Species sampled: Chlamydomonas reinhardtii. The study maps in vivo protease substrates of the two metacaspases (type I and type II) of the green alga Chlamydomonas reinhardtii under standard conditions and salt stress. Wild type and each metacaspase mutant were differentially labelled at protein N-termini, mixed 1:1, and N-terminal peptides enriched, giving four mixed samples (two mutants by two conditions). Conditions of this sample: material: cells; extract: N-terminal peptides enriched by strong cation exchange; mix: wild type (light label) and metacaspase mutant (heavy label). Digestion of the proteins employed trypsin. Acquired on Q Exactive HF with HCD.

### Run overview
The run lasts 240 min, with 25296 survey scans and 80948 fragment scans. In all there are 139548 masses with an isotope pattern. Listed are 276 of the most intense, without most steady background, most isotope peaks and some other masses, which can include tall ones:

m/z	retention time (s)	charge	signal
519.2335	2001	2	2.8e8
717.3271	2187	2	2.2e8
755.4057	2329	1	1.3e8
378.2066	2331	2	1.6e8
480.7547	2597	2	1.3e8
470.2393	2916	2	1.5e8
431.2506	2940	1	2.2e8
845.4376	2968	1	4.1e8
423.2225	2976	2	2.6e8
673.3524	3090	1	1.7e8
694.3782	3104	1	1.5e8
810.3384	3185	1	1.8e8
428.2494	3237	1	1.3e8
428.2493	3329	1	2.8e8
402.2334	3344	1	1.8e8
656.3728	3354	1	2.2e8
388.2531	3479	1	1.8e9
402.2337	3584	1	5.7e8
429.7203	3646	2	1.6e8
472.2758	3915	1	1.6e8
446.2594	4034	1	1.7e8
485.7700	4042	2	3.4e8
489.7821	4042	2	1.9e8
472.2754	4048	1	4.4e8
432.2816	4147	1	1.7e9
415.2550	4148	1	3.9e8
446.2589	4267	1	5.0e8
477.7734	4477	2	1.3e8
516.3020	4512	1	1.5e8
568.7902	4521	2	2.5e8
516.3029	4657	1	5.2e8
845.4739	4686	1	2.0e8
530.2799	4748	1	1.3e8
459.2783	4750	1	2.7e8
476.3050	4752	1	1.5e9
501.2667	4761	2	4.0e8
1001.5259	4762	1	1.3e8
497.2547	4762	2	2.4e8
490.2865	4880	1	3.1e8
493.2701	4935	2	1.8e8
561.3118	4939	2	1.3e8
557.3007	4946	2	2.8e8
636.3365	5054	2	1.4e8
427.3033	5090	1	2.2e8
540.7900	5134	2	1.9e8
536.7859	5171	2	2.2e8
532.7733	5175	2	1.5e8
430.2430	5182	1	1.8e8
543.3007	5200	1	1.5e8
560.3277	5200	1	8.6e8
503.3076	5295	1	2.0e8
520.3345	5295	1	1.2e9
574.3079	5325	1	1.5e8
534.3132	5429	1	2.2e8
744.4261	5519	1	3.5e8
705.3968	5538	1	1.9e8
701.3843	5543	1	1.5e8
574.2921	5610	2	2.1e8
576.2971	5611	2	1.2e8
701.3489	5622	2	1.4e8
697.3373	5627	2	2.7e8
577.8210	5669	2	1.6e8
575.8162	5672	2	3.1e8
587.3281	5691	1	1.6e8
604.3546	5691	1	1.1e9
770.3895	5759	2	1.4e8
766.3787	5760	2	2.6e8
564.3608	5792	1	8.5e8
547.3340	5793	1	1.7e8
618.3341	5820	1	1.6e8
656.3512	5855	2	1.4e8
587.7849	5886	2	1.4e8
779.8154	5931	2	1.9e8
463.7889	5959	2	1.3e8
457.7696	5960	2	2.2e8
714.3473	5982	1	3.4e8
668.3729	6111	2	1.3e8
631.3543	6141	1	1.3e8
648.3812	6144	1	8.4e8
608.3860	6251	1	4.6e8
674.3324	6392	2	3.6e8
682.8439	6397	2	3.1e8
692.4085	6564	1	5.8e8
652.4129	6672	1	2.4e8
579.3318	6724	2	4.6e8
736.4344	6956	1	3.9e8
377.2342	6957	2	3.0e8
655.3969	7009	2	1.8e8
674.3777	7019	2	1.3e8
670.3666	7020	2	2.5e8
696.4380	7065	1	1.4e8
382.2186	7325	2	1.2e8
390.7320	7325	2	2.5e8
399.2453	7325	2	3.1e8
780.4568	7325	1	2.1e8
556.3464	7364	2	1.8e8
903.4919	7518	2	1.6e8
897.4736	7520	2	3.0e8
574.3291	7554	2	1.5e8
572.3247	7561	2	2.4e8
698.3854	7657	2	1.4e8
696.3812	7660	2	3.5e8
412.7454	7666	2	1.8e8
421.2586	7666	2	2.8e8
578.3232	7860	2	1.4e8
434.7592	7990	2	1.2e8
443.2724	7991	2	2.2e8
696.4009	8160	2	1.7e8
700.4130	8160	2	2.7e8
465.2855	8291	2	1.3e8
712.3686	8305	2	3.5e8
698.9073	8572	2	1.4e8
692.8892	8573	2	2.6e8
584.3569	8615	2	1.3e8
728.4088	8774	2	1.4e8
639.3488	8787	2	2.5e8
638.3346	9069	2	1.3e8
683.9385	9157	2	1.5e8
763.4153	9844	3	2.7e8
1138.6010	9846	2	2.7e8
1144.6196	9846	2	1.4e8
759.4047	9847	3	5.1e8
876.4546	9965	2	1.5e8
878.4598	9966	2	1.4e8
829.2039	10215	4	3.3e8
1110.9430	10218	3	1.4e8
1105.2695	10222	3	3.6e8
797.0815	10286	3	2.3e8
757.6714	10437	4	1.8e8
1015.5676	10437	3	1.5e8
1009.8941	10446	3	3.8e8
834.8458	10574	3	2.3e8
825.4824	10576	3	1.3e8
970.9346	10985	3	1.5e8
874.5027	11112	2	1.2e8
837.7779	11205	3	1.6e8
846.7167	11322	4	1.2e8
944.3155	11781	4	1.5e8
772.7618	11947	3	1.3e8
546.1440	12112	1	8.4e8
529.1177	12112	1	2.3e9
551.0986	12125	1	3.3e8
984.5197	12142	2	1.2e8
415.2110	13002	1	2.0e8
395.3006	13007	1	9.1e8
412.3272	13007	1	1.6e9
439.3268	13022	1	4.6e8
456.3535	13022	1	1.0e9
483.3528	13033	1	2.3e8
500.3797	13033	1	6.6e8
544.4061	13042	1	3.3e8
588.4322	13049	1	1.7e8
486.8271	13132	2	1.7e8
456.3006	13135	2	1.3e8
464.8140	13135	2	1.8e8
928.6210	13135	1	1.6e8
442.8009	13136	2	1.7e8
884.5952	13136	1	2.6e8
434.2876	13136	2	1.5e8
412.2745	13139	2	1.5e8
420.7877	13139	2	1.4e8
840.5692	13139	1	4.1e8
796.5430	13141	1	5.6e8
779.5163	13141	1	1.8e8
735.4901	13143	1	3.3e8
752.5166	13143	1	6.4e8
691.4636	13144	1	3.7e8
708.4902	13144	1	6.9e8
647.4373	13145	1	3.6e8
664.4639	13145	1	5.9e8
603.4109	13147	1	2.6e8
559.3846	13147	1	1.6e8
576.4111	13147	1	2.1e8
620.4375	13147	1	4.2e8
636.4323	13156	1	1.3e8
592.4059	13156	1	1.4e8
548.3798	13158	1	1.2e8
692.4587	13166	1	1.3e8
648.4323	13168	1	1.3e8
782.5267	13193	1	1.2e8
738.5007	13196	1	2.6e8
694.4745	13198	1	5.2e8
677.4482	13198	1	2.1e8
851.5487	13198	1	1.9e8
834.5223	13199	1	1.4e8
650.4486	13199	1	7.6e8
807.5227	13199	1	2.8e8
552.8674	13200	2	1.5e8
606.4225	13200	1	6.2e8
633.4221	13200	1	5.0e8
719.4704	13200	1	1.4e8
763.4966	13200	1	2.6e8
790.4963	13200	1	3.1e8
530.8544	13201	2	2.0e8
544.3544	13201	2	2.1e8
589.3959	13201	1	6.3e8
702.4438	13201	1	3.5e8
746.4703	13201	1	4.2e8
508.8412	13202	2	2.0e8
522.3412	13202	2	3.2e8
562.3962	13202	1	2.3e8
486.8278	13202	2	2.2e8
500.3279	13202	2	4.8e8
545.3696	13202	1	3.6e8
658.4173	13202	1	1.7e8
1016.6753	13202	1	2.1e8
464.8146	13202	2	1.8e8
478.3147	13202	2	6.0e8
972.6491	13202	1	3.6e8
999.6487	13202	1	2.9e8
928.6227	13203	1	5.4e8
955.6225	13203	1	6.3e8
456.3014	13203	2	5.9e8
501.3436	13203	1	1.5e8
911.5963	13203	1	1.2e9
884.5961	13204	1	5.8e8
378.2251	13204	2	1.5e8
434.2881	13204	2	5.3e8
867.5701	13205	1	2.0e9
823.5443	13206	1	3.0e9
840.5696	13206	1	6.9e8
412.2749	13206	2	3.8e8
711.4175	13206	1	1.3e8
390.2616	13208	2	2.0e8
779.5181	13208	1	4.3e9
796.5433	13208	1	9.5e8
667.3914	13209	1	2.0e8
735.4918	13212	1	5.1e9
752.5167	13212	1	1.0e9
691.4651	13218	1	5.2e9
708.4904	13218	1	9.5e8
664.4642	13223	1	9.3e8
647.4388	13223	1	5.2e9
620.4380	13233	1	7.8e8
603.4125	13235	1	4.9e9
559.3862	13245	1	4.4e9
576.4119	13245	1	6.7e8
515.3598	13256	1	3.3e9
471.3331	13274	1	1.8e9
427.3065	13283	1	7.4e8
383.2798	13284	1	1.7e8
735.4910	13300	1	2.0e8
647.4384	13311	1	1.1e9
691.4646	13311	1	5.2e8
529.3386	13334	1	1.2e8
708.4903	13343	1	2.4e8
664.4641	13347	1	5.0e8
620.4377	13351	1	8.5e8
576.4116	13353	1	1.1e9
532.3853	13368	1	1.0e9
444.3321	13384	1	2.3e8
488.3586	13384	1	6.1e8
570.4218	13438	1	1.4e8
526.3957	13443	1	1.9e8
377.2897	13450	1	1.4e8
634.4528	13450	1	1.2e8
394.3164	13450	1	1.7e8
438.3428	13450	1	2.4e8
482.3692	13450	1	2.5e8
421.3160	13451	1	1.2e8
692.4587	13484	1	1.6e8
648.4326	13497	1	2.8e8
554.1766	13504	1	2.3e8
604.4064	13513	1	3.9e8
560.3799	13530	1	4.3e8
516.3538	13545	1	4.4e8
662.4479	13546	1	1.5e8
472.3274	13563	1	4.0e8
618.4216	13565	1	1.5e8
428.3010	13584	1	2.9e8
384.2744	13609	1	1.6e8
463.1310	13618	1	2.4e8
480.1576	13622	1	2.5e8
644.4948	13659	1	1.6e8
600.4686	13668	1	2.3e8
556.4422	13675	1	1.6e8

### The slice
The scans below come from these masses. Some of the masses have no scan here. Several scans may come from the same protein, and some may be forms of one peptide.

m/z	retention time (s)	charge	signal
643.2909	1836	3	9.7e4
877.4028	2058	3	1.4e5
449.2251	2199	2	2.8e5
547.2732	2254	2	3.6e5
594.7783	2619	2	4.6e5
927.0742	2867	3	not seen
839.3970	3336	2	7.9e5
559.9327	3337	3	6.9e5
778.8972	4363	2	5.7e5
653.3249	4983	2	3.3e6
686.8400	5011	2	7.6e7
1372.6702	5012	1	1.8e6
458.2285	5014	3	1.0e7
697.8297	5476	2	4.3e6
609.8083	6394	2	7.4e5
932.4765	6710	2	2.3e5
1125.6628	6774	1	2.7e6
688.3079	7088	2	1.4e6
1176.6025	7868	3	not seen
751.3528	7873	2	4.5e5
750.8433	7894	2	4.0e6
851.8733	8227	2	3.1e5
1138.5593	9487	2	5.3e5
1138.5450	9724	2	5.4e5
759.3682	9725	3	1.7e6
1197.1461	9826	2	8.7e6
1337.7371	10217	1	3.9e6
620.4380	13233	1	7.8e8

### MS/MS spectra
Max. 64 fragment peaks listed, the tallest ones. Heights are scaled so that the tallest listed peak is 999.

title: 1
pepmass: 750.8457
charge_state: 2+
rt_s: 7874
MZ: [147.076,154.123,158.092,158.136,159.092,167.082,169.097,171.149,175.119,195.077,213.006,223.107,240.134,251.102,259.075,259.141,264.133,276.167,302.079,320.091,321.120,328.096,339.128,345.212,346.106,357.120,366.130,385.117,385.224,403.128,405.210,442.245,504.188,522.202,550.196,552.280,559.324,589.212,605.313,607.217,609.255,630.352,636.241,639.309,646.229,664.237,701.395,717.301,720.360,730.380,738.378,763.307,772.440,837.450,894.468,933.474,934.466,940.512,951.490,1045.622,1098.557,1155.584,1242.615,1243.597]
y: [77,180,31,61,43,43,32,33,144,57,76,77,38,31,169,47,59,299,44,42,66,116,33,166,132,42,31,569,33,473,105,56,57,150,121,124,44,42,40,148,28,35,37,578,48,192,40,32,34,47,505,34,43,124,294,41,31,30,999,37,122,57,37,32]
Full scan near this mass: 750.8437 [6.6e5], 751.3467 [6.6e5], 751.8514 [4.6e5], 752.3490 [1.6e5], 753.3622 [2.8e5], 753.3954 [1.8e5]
Fragment assignments:
- y1, 175.119
- y2, 276.167
- y3, 405.210
- y4, 552.280
- y5, 639.309
- y6, 738.378
- y7, 837.450
- y8, 894.468
- y9, 951.490
- y10, 1098.557
- y11, 1155.584
- y12, 1242.615
- b2, 259.075
- b3, 346.106
- b4, 403.128
- b5, 550.196
- b6, 607.217
- b7, 664.237
- b8, 763.307
- y1-NH3, 158.092
- y2-NH3, 259.141
- y9-H2O, 933.474
- y9-NH3, 934.466
- b2-CH4SO, 195.077
- b3-H2O, 328.096
- b4-CH4SO, 339.128
- b4-H2O, 385.117
- b6-H2O, 589.212
- b7-H2O, 646.229
- a5, 522.202
- a7, 636.241
Hits:
1. [-17.0265]-QM[+15.9949]SGFGGVVSFETR (0.99)

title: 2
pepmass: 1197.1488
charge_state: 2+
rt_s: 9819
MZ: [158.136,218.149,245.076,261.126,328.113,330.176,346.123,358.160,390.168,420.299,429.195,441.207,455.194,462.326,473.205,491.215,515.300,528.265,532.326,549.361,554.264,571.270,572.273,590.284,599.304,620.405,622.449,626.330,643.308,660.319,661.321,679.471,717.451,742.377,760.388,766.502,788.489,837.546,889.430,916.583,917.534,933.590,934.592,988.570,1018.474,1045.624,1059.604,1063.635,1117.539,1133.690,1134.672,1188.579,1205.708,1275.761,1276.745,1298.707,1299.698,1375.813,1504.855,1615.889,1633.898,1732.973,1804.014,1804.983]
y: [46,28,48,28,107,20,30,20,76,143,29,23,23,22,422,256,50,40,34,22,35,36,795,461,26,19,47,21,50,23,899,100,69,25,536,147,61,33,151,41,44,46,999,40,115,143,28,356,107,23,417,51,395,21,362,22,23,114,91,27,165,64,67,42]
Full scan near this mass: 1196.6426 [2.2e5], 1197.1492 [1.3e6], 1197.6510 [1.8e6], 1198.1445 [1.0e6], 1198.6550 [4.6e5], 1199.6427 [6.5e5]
Fragment assignments: no ion series assigned
Hits: unidentified

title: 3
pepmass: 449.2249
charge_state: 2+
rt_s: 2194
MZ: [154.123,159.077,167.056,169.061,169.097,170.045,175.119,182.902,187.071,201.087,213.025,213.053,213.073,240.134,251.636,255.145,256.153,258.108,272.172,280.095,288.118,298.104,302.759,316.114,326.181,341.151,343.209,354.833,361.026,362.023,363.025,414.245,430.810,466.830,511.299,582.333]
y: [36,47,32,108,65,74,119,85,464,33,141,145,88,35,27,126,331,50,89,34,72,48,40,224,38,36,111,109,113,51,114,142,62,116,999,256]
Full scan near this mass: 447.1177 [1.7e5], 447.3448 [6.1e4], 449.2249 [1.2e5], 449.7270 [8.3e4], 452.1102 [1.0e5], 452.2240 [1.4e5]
Fragment assignments:
- y1, 175.119
- y2, 272.172
- y3, 343.209
- y4, 414.245
- y5, 511.299
- y5++, 256.153
- y6, 582.333
- b2, 187.071
- b3, 316.114
- y2-NH3, 255.145
- y3-NH3, 326.181
- b2-H2O, 169.061
- b3-H2O, 298.104
- a2, 159.077
- a3, 288.118
- internal AP, 169.097
- internal EA, 201.087
- internal APA, 240.134
- internal GEA, 258.108
Hits:
1. [+42.0106]-SGEAPAAPR (0.99)

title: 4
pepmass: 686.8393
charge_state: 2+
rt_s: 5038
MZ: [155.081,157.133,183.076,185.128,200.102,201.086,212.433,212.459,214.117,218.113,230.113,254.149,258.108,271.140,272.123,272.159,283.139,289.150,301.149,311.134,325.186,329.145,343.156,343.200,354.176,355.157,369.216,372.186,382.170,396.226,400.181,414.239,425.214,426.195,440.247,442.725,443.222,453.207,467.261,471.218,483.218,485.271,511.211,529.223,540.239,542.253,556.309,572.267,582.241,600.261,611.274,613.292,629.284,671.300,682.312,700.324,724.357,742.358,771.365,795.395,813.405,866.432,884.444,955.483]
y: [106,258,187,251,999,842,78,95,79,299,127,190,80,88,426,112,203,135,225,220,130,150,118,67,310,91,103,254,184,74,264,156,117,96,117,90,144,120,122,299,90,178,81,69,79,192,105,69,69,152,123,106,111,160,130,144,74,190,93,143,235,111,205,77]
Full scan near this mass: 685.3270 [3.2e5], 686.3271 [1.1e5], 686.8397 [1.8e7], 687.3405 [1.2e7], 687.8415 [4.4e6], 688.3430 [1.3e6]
Fragment assignments:
- y2, 218.113
- y3, 289.150
- b2, 185.128
- b3, 272.159
- b4, 343.200
- b6, 485.271
- b7, 556.309
- b10, 813.405
- b11, 884.444
- b12, 955.483
- y2-H2O, 200.102
- y2-NH3, 201.086
- y3-H2O, 271.140
- y3-NH3, 272.123
- y4-H2O, 400.181
- y5-H2O, 471.218
- y6-H2O, 542.253
- y7-H2O, 613.292
- y8-NH3, 671.300
- b3-H2O, 254.149
- b4-H2O, 325.186
- b5-H2O, 396.226
- b6-H2O, 467.261
- b9-H2O, 724.357
- b10-H2O, 795.395
- b11-H2O, 866.432
- a2, 157.133
- internal AAA, 214.117
- internal SAA, 230.113
- internal AEG, 258.108
- internal SAAA, 301.149
- internal EAQ-H2O, 311.134
- internal EAQ, 329.145
Hits:
1. ALSAAAAEGAAAEAQA (0.99)

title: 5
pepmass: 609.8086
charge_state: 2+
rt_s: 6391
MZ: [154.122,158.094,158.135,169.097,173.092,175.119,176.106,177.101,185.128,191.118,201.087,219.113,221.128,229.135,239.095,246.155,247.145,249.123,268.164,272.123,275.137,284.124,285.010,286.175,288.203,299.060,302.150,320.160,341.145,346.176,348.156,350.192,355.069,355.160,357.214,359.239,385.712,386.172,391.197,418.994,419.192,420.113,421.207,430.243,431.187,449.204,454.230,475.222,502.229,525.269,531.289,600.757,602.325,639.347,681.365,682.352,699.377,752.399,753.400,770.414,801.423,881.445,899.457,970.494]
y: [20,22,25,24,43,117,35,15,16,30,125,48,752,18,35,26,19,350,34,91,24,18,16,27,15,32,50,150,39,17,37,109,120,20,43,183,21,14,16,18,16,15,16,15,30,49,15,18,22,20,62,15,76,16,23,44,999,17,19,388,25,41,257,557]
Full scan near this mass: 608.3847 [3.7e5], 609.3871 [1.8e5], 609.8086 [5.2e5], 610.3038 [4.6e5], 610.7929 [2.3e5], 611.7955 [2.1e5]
Fragment assignments:
- y1, 175.119
- y2, 246.155
- y3, 359.239
- y5, 531.289
- y6, 602.325
- y7, 699.377
- y7++, 350.192
- y8, 770.414
- y8++, 385.712
- y9, 899.457
- y10, 970.494
- b2, 249.123
- b3, 320.160
- b4, 449.204
- y1-NH3, 158.094
- y7-H2O, 681.365
- y7-NH3, 682.352
- y8-H2O, 752.399
- y9-H2O, 881.445
- b3-H2O, 302.150
- b4-H2O, 431.187
- b5-H2O, 502.229
- a2, 221.128
- a4, 421.207
- internal AP, 169.097
- internal AE-CO, 173.092
- internal LA, 185.128
- internal FA-CO, 191.118
- internal AE, 201.087
- internal FA, 219.113
- internal AEA, 272.123
- internal PAGD, 341.145
- internal FAE, 348.156
- internal FAEA, 419.192
- internal PAGDL, 454.230
- internal PAGDLA, 525.269
Hits:
1. TFAEAPAGDLAR (0.99)

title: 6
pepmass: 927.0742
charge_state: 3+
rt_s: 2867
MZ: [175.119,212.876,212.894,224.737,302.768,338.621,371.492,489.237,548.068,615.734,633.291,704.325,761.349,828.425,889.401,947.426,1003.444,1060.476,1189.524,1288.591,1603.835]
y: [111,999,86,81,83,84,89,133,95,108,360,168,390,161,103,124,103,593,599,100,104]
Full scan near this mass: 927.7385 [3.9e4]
Fragment assignments:
- y1, 175.119
- y4, 489.237
- y6, 633.291
- y7, 704.325
- y8, 761.349
- y10, 889.401
- y12, 1003.444
- y13, 1060.476
- y14, 1189.524
- y15, 1288.591
Hits:
1. LQAEM[+15.9949]DASGSAGGGAGGGVEGGGGAGAGSGEQR with an M+1 precursor (0.85)
2. other (0.15)

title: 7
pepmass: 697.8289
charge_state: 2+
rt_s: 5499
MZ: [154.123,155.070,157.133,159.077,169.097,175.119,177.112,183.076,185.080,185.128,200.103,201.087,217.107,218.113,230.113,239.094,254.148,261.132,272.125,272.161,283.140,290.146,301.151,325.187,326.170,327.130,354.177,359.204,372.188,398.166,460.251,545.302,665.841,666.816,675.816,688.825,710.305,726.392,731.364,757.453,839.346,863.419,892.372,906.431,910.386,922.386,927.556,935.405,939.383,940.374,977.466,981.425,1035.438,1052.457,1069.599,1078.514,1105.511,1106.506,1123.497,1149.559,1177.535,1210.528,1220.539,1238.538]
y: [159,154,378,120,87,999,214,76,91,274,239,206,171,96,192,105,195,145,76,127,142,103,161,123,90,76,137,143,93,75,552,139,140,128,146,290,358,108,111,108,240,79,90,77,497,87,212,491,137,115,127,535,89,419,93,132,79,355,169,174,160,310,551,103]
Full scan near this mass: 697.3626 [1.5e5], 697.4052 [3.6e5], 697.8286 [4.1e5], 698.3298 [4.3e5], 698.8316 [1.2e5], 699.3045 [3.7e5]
Fragment assignments: no ion series assigned
Hits: unassigned

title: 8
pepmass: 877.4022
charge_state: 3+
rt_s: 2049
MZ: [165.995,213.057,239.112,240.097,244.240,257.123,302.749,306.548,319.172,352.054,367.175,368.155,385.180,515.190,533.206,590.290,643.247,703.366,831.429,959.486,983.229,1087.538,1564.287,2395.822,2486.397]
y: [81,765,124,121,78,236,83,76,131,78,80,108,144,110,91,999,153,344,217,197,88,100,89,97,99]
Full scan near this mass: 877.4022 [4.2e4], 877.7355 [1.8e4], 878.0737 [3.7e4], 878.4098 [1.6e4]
Fragment assignments:
- y3, 319.172
- y6, 590.290
- y7, 703.366
- y8, 831.429
- y9, 959.486
- y10, 1087.538
- b4, 533.206
- b4-H2O, 515.190
- b5-H2O, 643.247
- internal QQ, 257.123
- internal QQQ, 385.180
Hits:
1. EM[+15.9949]QQQQQGGQQQQQQQLPSSSGR (0.90)

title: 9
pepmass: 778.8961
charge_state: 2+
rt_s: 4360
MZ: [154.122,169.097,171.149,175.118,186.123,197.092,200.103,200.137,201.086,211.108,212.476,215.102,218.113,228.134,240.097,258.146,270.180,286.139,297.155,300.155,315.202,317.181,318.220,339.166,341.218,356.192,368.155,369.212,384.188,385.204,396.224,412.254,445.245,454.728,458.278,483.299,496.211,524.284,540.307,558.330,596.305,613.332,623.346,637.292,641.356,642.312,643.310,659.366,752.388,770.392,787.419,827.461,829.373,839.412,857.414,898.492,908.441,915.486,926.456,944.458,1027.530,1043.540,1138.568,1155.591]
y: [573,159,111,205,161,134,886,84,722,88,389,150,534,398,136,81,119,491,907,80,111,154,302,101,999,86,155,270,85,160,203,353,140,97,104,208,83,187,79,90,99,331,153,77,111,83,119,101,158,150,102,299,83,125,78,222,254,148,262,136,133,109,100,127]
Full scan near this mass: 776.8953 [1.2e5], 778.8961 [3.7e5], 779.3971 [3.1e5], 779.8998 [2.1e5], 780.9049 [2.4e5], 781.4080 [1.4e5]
Fragment assignments:
- y2, 218.113
- y3, 317.181
- y4, 445.245
- y6, 613.332
- b3, 341.218
- b4, 412.254
- b5, 483.299
- b6, 540.307
- b7, 641.356
- b8, 770.392
- b10, 944.458
- y2-H2O, 200.103
- y2-NH3, 201.086
- y3-NH3, 300.155
- y6-NH3, 596.305
- b7-H2O, 623.346
- b8-H2O, 752.388
- b9-H2O, 839.412
- b10-H2O, 926.456
- internal PAQ, 297.155
- internal QVQ, 356.192
- internal SPAQ, 384.188
- internal PAQV, 396.224
- internal PAQVQ, 524.284
Hits:
1. AAK[+70.0419]AAGTESSPAQVQA (0.90)

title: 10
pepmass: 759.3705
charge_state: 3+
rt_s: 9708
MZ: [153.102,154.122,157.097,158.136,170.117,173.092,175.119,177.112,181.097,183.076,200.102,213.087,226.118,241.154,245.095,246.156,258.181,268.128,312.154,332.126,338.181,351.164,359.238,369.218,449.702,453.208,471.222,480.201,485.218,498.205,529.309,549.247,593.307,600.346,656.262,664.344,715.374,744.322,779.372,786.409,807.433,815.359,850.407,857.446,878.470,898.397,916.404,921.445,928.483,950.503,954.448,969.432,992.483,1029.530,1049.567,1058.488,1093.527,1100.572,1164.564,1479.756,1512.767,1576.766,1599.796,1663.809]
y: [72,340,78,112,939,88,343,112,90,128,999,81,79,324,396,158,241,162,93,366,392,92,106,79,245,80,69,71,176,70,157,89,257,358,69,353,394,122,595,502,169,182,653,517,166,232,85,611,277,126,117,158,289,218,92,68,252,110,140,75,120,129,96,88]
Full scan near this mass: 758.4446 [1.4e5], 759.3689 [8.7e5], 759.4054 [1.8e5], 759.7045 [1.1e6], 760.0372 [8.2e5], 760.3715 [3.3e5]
Fragment assignments:
- y1, 175.119
- y2, 246.156
- y3, 359.238
- y5, 593.307
- y6, 664.344
- y7, 779.372
- y8, 850.407
- y9, 921.445
- y10, 992.483
- y11, 1093.527
- y12, 1164.564
- y5-CH4SO, 529.309
- y6-CH4SO, 600.346
- y7-CH4SO, 715.374
- y8-CH4SO, 786.409
- y9-CH4SO, 857.446
- y10-CH4SO, 928.483
- y11-CH4SO, 1029.530
- y12-CH4SO, 1100.572
Hits:
1. RVAQPMSPSSAATAAADASM[+15.9949]LAR (0.99)

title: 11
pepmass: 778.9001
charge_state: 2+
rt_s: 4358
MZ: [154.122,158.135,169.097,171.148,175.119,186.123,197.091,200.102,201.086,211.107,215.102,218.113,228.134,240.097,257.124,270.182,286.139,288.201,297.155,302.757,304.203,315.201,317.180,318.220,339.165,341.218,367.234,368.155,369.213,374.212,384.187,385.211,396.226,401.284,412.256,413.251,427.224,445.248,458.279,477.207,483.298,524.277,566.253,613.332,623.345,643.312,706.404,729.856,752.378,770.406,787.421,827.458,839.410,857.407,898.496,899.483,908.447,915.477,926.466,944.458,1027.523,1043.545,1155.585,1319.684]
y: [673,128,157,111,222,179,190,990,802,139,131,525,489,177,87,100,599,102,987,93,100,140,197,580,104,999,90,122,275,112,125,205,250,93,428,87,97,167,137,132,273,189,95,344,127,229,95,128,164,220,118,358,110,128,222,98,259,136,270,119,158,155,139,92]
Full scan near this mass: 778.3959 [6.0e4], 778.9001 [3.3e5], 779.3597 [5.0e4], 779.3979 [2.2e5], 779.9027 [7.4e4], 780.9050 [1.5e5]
The same precursor as scan 9 and at about the same time. Recurring here: scan 9's b4, b5, b8, b10, y2, y3, y4 and y6.
Fragment assignments:
- y2, 218.113
- y3, 317.180
- y4, 445.248
- y6, 613.332
- b3, 341.218
- b4, 412.256
- b5, 483.298
- b8, 770.406
- b10, 944.458
- y2-H2O, 200.102
- y2-NH3, 201.086
- b7-H2O, 623.345
- b9-H2O, 839.410
- b10-H2O, 926.466
- internal PAQ, 297.155
- internal SPAQ, 384.187
- internal PAQV, 396.226
Hits:
1. AAK[+70.0419]AAGTESSPAQVQA (0.90)

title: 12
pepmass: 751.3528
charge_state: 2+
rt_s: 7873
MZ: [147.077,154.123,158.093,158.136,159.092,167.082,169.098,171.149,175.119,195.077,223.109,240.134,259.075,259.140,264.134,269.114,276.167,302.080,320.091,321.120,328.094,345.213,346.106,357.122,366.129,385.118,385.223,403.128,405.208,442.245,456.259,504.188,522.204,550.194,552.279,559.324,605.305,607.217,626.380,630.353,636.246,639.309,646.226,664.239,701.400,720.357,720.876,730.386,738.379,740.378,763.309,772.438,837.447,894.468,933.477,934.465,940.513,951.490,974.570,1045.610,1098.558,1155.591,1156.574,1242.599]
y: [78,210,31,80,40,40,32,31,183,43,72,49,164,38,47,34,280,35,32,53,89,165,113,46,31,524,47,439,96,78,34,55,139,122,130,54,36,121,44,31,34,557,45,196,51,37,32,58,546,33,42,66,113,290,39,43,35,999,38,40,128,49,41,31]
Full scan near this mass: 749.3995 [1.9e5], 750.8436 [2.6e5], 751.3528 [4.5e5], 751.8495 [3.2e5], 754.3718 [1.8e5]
Compared with scan 1, the neutral mass is about 1.01 Da heavier. Shared peaks include scan 1's y3, y4, y5, y6, y7, y8, y9 and y10.
Fragment assignments:
- y1, 175.119
- y2, 276.167
- y3, 405.208
- y4, 552.279
- y5, 639.309
- y6, 738.379
- y7, 837.447
- y8, 894.468
- y9, 951.490
- y10, 1098.558
- y1-NH3, 158.093
- y2-NH3, 259.140
- y9-H2O, 933.477
- y9-NH3, 934.465
Hits:
1. QMSGFGGVVSFETR (0.99)

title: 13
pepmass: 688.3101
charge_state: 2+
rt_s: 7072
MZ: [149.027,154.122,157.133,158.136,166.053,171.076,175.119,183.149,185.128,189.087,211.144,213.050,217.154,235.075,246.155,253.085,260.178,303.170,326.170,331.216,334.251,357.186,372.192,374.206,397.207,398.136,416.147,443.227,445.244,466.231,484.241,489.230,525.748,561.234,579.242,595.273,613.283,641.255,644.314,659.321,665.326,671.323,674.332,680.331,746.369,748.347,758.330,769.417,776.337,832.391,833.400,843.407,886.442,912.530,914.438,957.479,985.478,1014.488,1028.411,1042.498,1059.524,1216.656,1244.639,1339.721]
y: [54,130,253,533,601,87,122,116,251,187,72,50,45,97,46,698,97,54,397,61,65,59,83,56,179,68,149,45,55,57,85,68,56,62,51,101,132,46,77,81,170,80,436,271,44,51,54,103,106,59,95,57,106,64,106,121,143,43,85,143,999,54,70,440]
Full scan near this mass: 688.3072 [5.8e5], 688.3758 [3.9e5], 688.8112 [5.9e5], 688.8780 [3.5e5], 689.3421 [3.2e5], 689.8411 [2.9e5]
Fragment assignments:
- y1, 166.053
- y2, 253.085
- y3, 416.147
- b2, 185.128
- b4, 445.244
- y2-CH4SO, 189.087
- y2-H2O, 235.075
- y3-H2O, 398.136
- a2, 157.133
- internal PLD, 326.170
- internal LYP, 374.206
- internal PLDA, 397.207
- internal PLDAS, 484.241
- internal YPLD, 489.230
- internal PLDASE, 613.283
Hits:
1. ALYPLDASEYSM[+15.9949] (0.99)

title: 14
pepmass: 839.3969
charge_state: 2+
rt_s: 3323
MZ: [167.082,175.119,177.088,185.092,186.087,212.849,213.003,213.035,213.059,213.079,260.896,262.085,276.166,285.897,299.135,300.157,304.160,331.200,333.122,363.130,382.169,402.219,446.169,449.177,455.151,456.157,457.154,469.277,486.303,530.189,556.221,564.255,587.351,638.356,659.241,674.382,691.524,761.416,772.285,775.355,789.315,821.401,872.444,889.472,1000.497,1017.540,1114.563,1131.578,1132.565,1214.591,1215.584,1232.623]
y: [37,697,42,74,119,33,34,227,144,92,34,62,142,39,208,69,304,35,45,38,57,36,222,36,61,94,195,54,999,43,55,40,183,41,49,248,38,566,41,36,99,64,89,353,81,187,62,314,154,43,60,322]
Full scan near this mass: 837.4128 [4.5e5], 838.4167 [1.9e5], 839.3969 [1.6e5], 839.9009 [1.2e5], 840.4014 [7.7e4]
Fragment assignments:
- y1, 175.119
- y2, 276.166
- y4, 486.303
- y5, 587.351
- y6, 674.382
- y7, 761.416
- y8, 889.472
- y9, 1017.540
- y10, 1131.578
- y11, 1232.623
- b2, 185.092
- b3, 299.135
- b4, 446.169
- b7, 789.315
- y4-NH3, 469.277
- y8-NH3, 872.444
- y9-NH3, 1000.497
- y11-NH3, 1215.584
- b2-H2O, 167.082
- b4-CH4SO, 382.169
- b5-NH3, 530.189
- internal AN, 186.087
- internal NM[+15.9949], 262.085
- internal ANM[+15.9949], 333.122
- internal NM[+15.9949]T, 363.130
Hits:
1. [+42.0106]-AANM[+15.9949]TNQQSSTPLTR (0.99)

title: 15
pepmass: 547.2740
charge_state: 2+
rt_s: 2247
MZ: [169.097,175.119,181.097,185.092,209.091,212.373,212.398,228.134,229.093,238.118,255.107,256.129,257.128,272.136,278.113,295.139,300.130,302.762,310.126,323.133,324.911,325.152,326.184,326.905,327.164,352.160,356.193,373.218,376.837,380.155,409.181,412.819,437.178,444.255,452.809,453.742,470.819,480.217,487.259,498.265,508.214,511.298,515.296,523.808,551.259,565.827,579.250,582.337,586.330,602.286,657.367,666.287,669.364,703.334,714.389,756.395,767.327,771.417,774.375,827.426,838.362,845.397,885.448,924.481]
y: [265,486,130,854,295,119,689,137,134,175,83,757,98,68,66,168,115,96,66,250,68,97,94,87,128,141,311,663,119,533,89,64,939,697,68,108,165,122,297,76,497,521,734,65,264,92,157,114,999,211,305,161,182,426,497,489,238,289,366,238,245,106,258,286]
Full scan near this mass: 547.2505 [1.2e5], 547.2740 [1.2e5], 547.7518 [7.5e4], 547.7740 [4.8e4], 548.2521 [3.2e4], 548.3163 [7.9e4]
Fragment assignments:
- y1, 175.119
- y3, 373.218
- y4, 444.255
- y5, 515.296
- y6, 586.330
- y7, 657.367
- y8, 714.389
- y9, 771.417
- y11, 885.448
- b2, 209.091
- b4, 323.133
- b5, 380.155
- b6, 437.178
- b7, 508.214
- b8, 579.250
- y3-NH3, 356.193
- y5-NH3, 498.265
- a2, 181.097
- a3, 238.118
- a4, 295.139
- a5, 352.160
- a6, 409.181
- a7, 480.217
- a8, 551.259
- internal AP, 169.097
- internal GGGG, 229.093
Hits:
1. [-17.0265]-QPGGGGAAAAPTR (0.99)

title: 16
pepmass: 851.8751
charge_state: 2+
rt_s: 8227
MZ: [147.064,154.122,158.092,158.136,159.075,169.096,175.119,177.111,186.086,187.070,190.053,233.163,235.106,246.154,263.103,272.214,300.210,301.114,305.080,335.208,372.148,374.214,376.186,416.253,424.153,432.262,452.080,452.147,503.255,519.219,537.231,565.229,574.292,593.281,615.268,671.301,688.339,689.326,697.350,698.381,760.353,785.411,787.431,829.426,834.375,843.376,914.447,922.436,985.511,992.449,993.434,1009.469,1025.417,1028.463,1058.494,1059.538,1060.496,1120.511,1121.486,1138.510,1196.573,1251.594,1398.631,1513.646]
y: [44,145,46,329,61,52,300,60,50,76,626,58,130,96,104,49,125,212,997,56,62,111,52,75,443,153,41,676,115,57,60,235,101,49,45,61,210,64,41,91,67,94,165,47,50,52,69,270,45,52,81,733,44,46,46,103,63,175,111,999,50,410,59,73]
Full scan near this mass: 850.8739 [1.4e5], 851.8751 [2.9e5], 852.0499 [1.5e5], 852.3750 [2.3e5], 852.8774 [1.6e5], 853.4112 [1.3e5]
Fragment assignments:
- y1, 175.119
- y2, 246.154
- y3, 374.214
- y4, 503.255
- y5, 574.292
- y6, 688.339
- y8, 922.436
- y9, 1009.469
- y10, 1138.510
- y11, 1251.594
- b1, 190.053
- b2, 305.080
- b3, 452.147
- b4, 565.229
- y1-NH3, 158.092
- y7-NH3, 834.375
- y9-NH3, 992.449
- y10-NH3, 1121.486
- a3, 424.153
- internal SA, 159.075
- internal NA, 186.086
- internal AY, 235.106
- internal DF, 263.103
- internal DFI, 376.186
Hits:
1. [+42.0106]-M[+15.9949]DFIESAYNAEQAR (0.99)

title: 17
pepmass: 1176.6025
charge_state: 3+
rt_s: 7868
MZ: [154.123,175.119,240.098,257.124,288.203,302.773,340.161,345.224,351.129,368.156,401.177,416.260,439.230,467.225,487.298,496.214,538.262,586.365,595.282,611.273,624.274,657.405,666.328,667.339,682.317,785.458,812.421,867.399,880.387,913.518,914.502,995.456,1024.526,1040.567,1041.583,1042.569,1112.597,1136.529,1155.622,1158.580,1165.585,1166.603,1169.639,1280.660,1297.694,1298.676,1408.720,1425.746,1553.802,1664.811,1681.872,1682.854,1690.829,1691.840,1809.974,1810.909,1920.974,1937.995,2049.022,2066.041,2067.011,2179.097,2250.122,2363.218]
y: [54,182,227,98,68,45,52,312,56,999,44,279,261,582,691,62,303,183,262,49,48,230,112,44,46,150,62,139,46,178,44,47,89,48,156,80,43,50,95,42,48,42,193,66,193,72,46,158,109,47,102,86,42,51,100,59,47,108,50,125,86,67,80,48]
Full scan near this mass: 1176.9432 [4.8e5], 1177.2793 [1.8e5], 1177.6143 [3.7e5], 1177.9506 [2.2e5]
Fragment assignments:
- y1, 175.119
- y2, 288.203
- y3, 345.224
- y4, 416.260
- y5, 487.298
- y6, 586.365
- y7, 657.405
- y8, 785.458
- y9, 913.518
- y10, 1041.583
- y11, 1169.639
- y12, 1297.694
- y13, 1425.746
- y14, 1553.802
- y15, 1681.872
- y17, 1937.995
- y18, 2066.041
- b2, 240.098
- b3, 368.156
- b4, 467.225
- b5, 538.262
- b6, 595.282
- b7, 666.328
- b9, 867.399
- b11, 995.456
- y12-NH3, 1280.660
- y13-NH3, 1408.720
- y17-NH3, 1920.974
- y18-NH3, 2049.022
- b3-NH3, 351.129
- a3, 340.161
- a4, 439.230
- internal QQ, 257.124
Hits:
1. [-17.0265]-QQQVAGANSAGAVLALQQQQQQQQQQQAVAAGLR (0.99)

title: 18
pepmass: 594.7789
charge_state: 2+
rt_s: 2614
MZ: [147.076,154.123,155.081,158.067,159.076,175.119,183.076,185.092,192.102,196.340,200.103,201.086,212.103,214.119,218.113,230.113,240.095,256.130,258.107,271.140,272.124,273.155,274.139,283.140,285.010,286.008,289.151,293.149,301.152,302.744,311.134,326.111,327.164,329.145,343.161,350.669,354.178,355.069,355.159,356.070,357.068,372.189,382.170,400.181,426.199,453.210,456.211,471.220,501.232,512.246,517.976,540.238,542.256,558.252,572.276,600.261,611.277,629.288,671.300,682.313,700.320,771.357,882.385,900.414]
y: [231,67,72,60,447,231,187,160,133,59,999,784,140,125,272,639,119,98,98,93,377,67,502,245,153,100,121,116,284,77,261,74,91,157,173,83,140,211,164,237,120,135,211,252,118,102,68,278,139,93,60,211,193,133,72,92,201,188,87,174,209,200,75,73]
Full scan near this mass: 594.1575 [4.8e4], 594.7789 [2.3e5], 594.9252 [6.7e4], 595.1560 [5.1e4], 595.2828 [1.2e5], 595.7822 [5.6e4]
Relative to scan 4, this peptide measures about 184.12 Da lighter. Recurring here: that scan's y2 and y3. Shifted by that mass: that scan's b4 to 159.076 (b2 here), b6 to 301.152 (b4 here), b7 to 372.189 (b5 here), b10 to 629.288 (b8 here), b11 to 700.320 (b9 here).
Fragment assignments:
- y2, 218.113
- y3, 289.151
- b2, 159.076
- b3, 230.113
- b4, 301.152
- b5, 372.189
- b6, 501.232
- b7, 558.252
- b8, 629.288
- b9, 700.320
- b10, 771.357
- b11, 900.414
- y2-H2O, 200.103
- y2-NH3, 201.086
- y3-H2O, 271.140
- y3-NH3, 272.124
- y4-H2O, 400.181
- y5-H2O, 471.220
- y6-H2O, 542.256
- y8-NH3, 671.300
- b3-H2O, 212.103
- b4-H2O, 283.140
- b5-H2O, 354.178
- b7-H2O, 540.238
- b8-H2O, 611.277
- b9-H2O, 682.313
- b11-H2O, 882.385
- a4, 273.155
- internal AAA, 214.119
- internal AEG, 258.107
- internal EAQ-H2O, 311.134
- internal EAQ, 329.145
- internal AAAE, 343.161
Hits:
1. SAAAAEGAAAEAQA (0.99)

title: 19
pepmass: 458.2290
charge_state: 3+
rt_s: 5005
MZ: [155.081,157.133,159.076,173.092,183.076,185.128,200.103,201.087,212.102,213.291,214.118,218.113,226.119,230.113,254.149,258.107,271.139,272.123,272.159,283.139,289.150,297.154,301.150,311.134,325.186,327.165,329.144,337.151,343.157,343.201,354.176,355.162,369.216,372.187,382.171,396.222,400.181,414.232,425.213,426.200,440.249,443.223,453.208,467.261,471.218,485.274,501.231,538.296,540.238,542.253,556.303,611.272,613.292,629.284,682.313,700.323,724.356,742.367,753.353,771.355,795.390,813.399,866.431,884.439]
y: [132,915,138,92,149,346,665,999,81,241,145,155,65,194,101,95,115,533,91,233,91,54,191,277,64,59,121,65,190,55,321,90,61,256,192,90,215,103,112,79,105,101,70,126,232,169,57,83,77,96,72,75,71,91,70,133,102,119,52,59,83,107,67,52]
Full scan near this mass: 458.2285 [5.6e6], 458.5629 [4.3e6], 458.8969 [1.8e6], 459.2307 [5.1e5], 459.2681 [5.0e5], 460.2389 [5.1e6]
Same neutral mass as scan 4, at another charge. The peaks in common include that scan's b3, b4, b6, b7, b10, b11, y2 and y3.
Fragment assignments:
- y2, 218.113
- y3, 289.150
- b2, 185.128
- b3, 272.159
- b4, 343.201
- b5, 414.232
- b6, 485.274
- b7, 556.303
- b9, 742.367
- b10, 813.399
- b11, 884.439
- y2-H2O, 200.103
- y2-NH3, 201.087
- y3-H2O, 271.139
- y3-NH3, 272.123
- y4-H2O, 400.181
- y5-H2O, 471.218
- y6-H2O, 542.253
- y7-H2O, 613.292
- b3-H2O, 254.149
- b4-H2O, 325.186
- b5-H2O, 396.222
- b6-H2O, 467.261
- b7-H2O, 538.296
- b9-H2O, 724.356
- b10-H2O, 795.390
- b11-H2O, 866.431
- a2, 157.133
- internal SA, 159.076
- internal SAA-H2O, 212.102
- internal AAA, 214.118
- internal SAA, 230.113
- internal AEG, 258.107
- internal SAAA, 301.150
- internal EAQ-H2O, 311.134
- internal EAQ, 329.144
- internal AAAE, 343.157
Hits:
1. ALSAAAAEGAAAEAQA (0.99)

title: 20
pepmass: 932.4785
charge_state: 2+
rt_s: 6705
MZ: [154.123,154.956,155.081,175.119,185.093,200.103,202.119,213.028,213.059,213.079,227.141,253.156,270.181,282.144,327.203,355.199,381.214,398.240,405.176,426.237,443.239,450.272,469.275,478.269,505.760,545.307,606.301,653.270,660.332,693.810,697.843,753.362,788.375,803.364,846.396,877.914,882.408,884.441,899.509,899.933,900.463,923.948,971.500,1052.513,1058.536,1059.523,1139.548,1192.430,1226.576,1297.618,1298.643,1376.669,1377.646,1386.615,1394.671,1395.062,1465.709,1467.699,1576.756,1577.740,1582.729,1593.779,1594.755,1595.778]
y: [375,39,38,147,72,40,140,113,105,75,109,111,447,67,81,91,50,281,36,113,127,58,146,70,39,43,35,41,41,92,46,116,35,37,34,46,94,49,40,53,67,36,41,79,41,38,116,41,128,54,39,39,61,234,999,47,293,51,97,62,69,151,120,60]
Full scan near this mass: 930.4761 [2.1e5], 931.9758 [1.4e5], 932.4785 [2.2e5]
Fragment assignments:
- y1, 175.119
- y4, 443.239
- y5, 606.301
- y6, 753.362
- y7, 882.408
- y9, 1052.513
- y10, 1139.548
- y11, 1226.576
- y12, 1297.618
- y13, 1394.671
- y13++, 697.843
- y14, 1465.709
- y15, 1593.779
- y13-H2O, 1376.669
- y13-NH3, 1377.646
- y15-NH3, 1576.756
- y15-H2O++, 788.375
- parent-NH3++, 923.948
Hits:
1. AAKQAPASSGIEFYGPNR (0.99)

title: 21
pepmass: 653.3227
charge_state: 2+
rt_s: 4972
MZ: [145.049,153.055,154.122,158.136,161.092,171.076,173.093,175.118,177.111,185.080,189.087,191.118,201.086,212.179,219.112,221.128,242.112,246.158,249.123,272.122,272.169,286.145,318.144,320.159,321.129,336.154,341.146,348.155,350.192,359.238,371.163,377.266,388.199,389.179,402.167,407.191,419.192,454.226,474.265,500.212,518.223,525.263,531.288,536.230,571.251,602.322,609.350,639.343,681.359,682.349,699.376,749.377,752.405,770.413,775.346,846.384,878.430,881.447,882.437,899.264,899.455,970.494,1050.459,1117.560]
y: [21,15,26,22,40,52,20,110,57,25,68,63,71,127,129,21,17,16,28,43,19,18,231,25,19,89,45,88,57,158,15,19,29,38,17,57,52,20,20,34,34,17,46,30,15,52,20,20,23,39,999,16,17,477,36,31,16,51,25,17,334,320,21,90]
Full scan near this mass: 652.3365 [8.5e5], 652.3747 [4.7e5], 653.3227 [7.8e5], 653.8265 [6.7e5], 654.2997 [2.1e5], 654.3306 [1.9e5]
Relative to scan 5, the neutral mass is about 87.03 Da heavier. The peaks in common include scan 5's y3, y5, y6, y7, y7++, y8, y9 and y10. Shifted by that mass: that scan's b2 to 336.154 (b3 here), b3 to 407.191 (b4 here), b4 to 536.230 (b5 here).
Fragment assignments:
- y1, 175.118
- y2, 246.158
- y3, 359.238
- y4, 474.265
- y5, 531.288
- y6, 602.322
- y7, 699.376
- y7++, 350.192
- y8, 770.413
- y9, 899.455
- y10, 970.494
- y11, 1117.560
- b2, 189.087
- b3, 336.154
- b4, 407.191
- b5, 536.230
- y7-H2O, 681.359
- y7-NH3, 682.349
- y8-H2O, 752.405
- y9-H2O, 881.447
- y9-NH3, 882.437
- b2-H2O, 171.076
- b3-H2O, 318.144
- b4-H2O, 389.179
- b5-H2O, 518.223
- a2, 161.092
- internal AE-CO, 173.093
- internal FA-CO, 191.118
- internal AE, 201.086
- internal FA, 219.112
- internal TF-CO, 221.128
- internal TF, 249.123
- internal AEA, 272.122
- internal TFA, 320.159
- internal PAGD, 341.146
- internal FAE, 348.155
- internal FAEA, 419.192
- internal PAGDL, 454.226
- internal PAGDLA, 525.263
Hits:
1. STFAEAPAGDLAR (0.99)

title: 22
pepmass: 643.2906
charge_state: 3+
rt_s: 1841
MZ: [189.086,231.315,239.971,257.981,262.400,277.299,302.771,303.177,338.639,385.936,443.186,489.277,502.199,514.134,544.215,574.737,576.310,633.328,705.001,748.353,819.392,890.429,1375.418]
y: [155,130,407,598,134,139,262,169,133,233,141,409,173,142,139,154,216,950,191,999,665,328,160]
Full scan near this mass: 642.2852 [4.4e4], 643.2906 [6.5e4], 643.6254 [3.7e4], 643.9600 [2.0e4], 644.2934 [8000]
Fragment assignments:
- y3, 303.177
- y5, 489.277
- y6, 576.310
- y7, 633.328
- y8, 748.353
- y9, 819.392
- y10, 890.429
- b2, 189.086
- b5-H2O, 443.186
Hits:
1. TSGTNTSSSGSAAADGSSVAGR (0.90)

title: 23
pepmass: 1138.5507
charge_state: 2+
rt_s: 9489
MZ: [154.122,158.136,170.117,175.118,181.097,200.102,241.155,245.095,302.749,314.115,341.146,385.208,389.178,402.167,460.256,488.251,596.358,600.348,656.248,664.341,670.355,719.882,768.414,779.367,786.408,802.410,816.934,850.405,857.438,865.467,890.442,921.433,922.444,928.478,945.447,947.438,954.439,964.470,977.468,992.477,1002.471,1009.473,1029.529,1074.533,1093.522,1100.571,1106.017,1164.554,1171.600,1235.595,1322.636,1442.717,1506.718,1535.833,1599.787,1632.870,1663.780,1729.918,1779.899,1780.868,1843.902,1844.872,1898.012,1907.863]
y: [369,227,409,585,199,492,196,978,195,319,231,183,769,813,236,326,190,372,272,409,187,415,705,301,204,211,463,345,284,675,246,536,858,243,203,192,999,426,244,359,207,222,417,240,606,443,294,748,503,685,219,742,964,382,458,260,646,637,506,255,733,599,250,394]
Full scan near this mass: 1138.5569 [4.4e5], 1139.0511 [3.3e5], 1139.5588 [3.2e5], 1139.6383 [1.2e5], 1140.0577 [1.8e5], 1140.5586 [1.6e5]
The same neutral mass as scan 10, at another charge, but 4 min earlier. Shared peaks include scan 10's y1, y6, y7, y8, y9, y10, y11 and y12.
Fragment assignments:
- y1, 175.118
- y6, 664.341
- y7, 779.367
- y8, 850.405
- y9, 921.433
- y10, 992.477
- y11, 1093.522
- y12, 1164.554
- y13, 1235.595
- y14, 1322.636
- y16, 1506.718
- y8-CH4SO, 786.408
- y9-CH4SO, 857.438
- y10-CH4SO, 928.478
- y11-CH4SO, 1029.529
- y13-CH4SO, 1171.600
- y16-CH4SO, 1442.717
- y21-NH3++, 1002.471
Hits:
1. RVAQPMSPSSAATAAADASM[+15.9949]LAR (0.99)

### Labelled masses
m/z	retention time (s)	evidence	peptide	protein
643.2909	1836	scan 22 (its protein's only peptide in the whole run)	TSGTNTSSSGSAAADGSSVAGR	MATH domain-containing protein (A0A2K3D1U9) (rests on one peptide)
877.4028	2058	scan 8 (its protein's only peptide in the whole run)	EM[+15.9949]QQQQQGGQQQQQQQLPSSSGR	Uncharacterized protein (A0A2K3CWE8) (rests on one peptide)
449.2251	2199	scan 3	[+42.0106]-SGEAPAAPR	Uncharacterized protein (A0A2K3E2G4)
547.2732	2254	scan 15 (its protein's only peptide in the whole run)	[-17.0265]-QPGGGGAAAAPTR	Uncharacterized protein (A0A2K3DTW4) (rests on one peptide)
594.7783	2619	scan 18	SAAAAEGAAAEAQA	THI1
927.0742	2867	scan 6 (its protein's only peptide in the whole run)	LQAEM[+15.9949]DASGSAGGGAGGGVEGGGGAGAGSGEQR with an M+1 precursor	Uncharacterized protein (A0A2K3DTW4) (rests on one peptide)
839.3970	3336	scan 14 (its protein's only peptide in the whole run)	[+42.0106]-AANM[+15.9949]TNQQSSTPLTR	Protein kinase domain-containing protein (A0A2K3DIE2) (rests on one peptide)
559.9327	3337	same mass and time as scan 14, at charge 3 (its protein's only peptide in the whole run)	[+42.0106]-AANM[+15.9949]TNQQSSTPLTR	Protein kinase domain-containing protein (A0A2K3DIE2) (rests on one peptide)
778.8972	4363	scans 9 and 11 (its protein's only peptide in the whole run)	AAK[+70.0419]AAGTESSPAQVQA	Uncharacterized protein (A8HR79) (rests on one peptide)
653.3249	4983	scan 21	STFAEAPAGDLAR	CYC1
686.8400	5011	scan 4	ALSAAAAEGAAAEAQA	THI1
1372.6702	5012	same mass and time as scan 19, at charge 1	ALSAAAAEGAAAEAQA	THI1
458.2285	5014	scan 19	ALSAAAAEGAAAEAQA	THI1
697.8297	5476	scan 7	unassigned	-
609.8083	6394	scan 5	TFAEAPAGDLAR	CYC1
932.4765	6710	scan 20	AAKQAPASSGIEFYGPNR	LhcII-1.3
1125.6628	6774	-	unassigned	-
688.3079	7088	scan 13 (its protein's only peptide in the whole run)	ALYPLDASEYSM[+15.9949]	Uncharacterized protein (A0A2K3DD56) (rests on one peptide)
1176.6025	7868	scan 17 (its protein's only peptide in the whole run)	[-17.0265]-QQQVAGANSAGAVLALQQQQQQQQQQQAVAAGLR	DIRP domain-containing protein (A0A2K3CZM3) (rests on one peptide)
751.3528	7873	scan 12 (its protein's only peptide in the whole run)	QMSGFGGVVSFETR	plant cystathionine gamma-synthase (A8J355) (rests on one peptide)
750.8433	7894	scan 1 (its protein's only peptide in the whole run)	[-17.0265]-QM[+15.9949]SGFGGVVSFETR	plant cystathionine gamma-synthase (A8J355) (rests on one peptide)
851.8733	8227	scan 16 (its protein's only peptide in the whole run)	[+42.0106]-M[+15.9949]DFIESAYNAEQAR	AP2/ERF domain-containing protein (A0A2K3DLG6) (rests on one peptide)
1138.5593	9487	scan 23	RVAQPMSPSSAATAAADASM[+15.9949]LAR	THI1
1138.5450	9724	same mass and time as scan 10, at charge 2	RVAQPMSPSSAATAAADASM[+15.9949]LAR	THI1
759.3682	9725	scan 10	RVAQPMSPSSAATAAADASM[+15.9949]LAR	THI1
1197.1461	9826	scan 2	unassigned	-
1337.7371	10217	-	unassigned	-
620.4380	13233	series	likely an ethoxylated polymer, one of a series 44.026 Da apart in neutral mass	-

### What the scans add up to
- Scans 4, 10, 18, 19 and 23: 3 peptides of Thiamine thiazole synthase, chloroplastic (THI1, A8J9T5). These scans cover residues 29-51 and 342-357 of its 357 residues.
- Scans 5 and 21: 2 peptides of Cytochrome c (CYC1, P15451). These scans cover residues 2-14 of its 112 residues.
- Scans 6 and 15: 2 peptides of Uncharacterized protein (CHLRE_04g213350v5, A0A2K3DTW4). These scans cover residues 3063-3075 and 3503-3535 of its 3545 residues.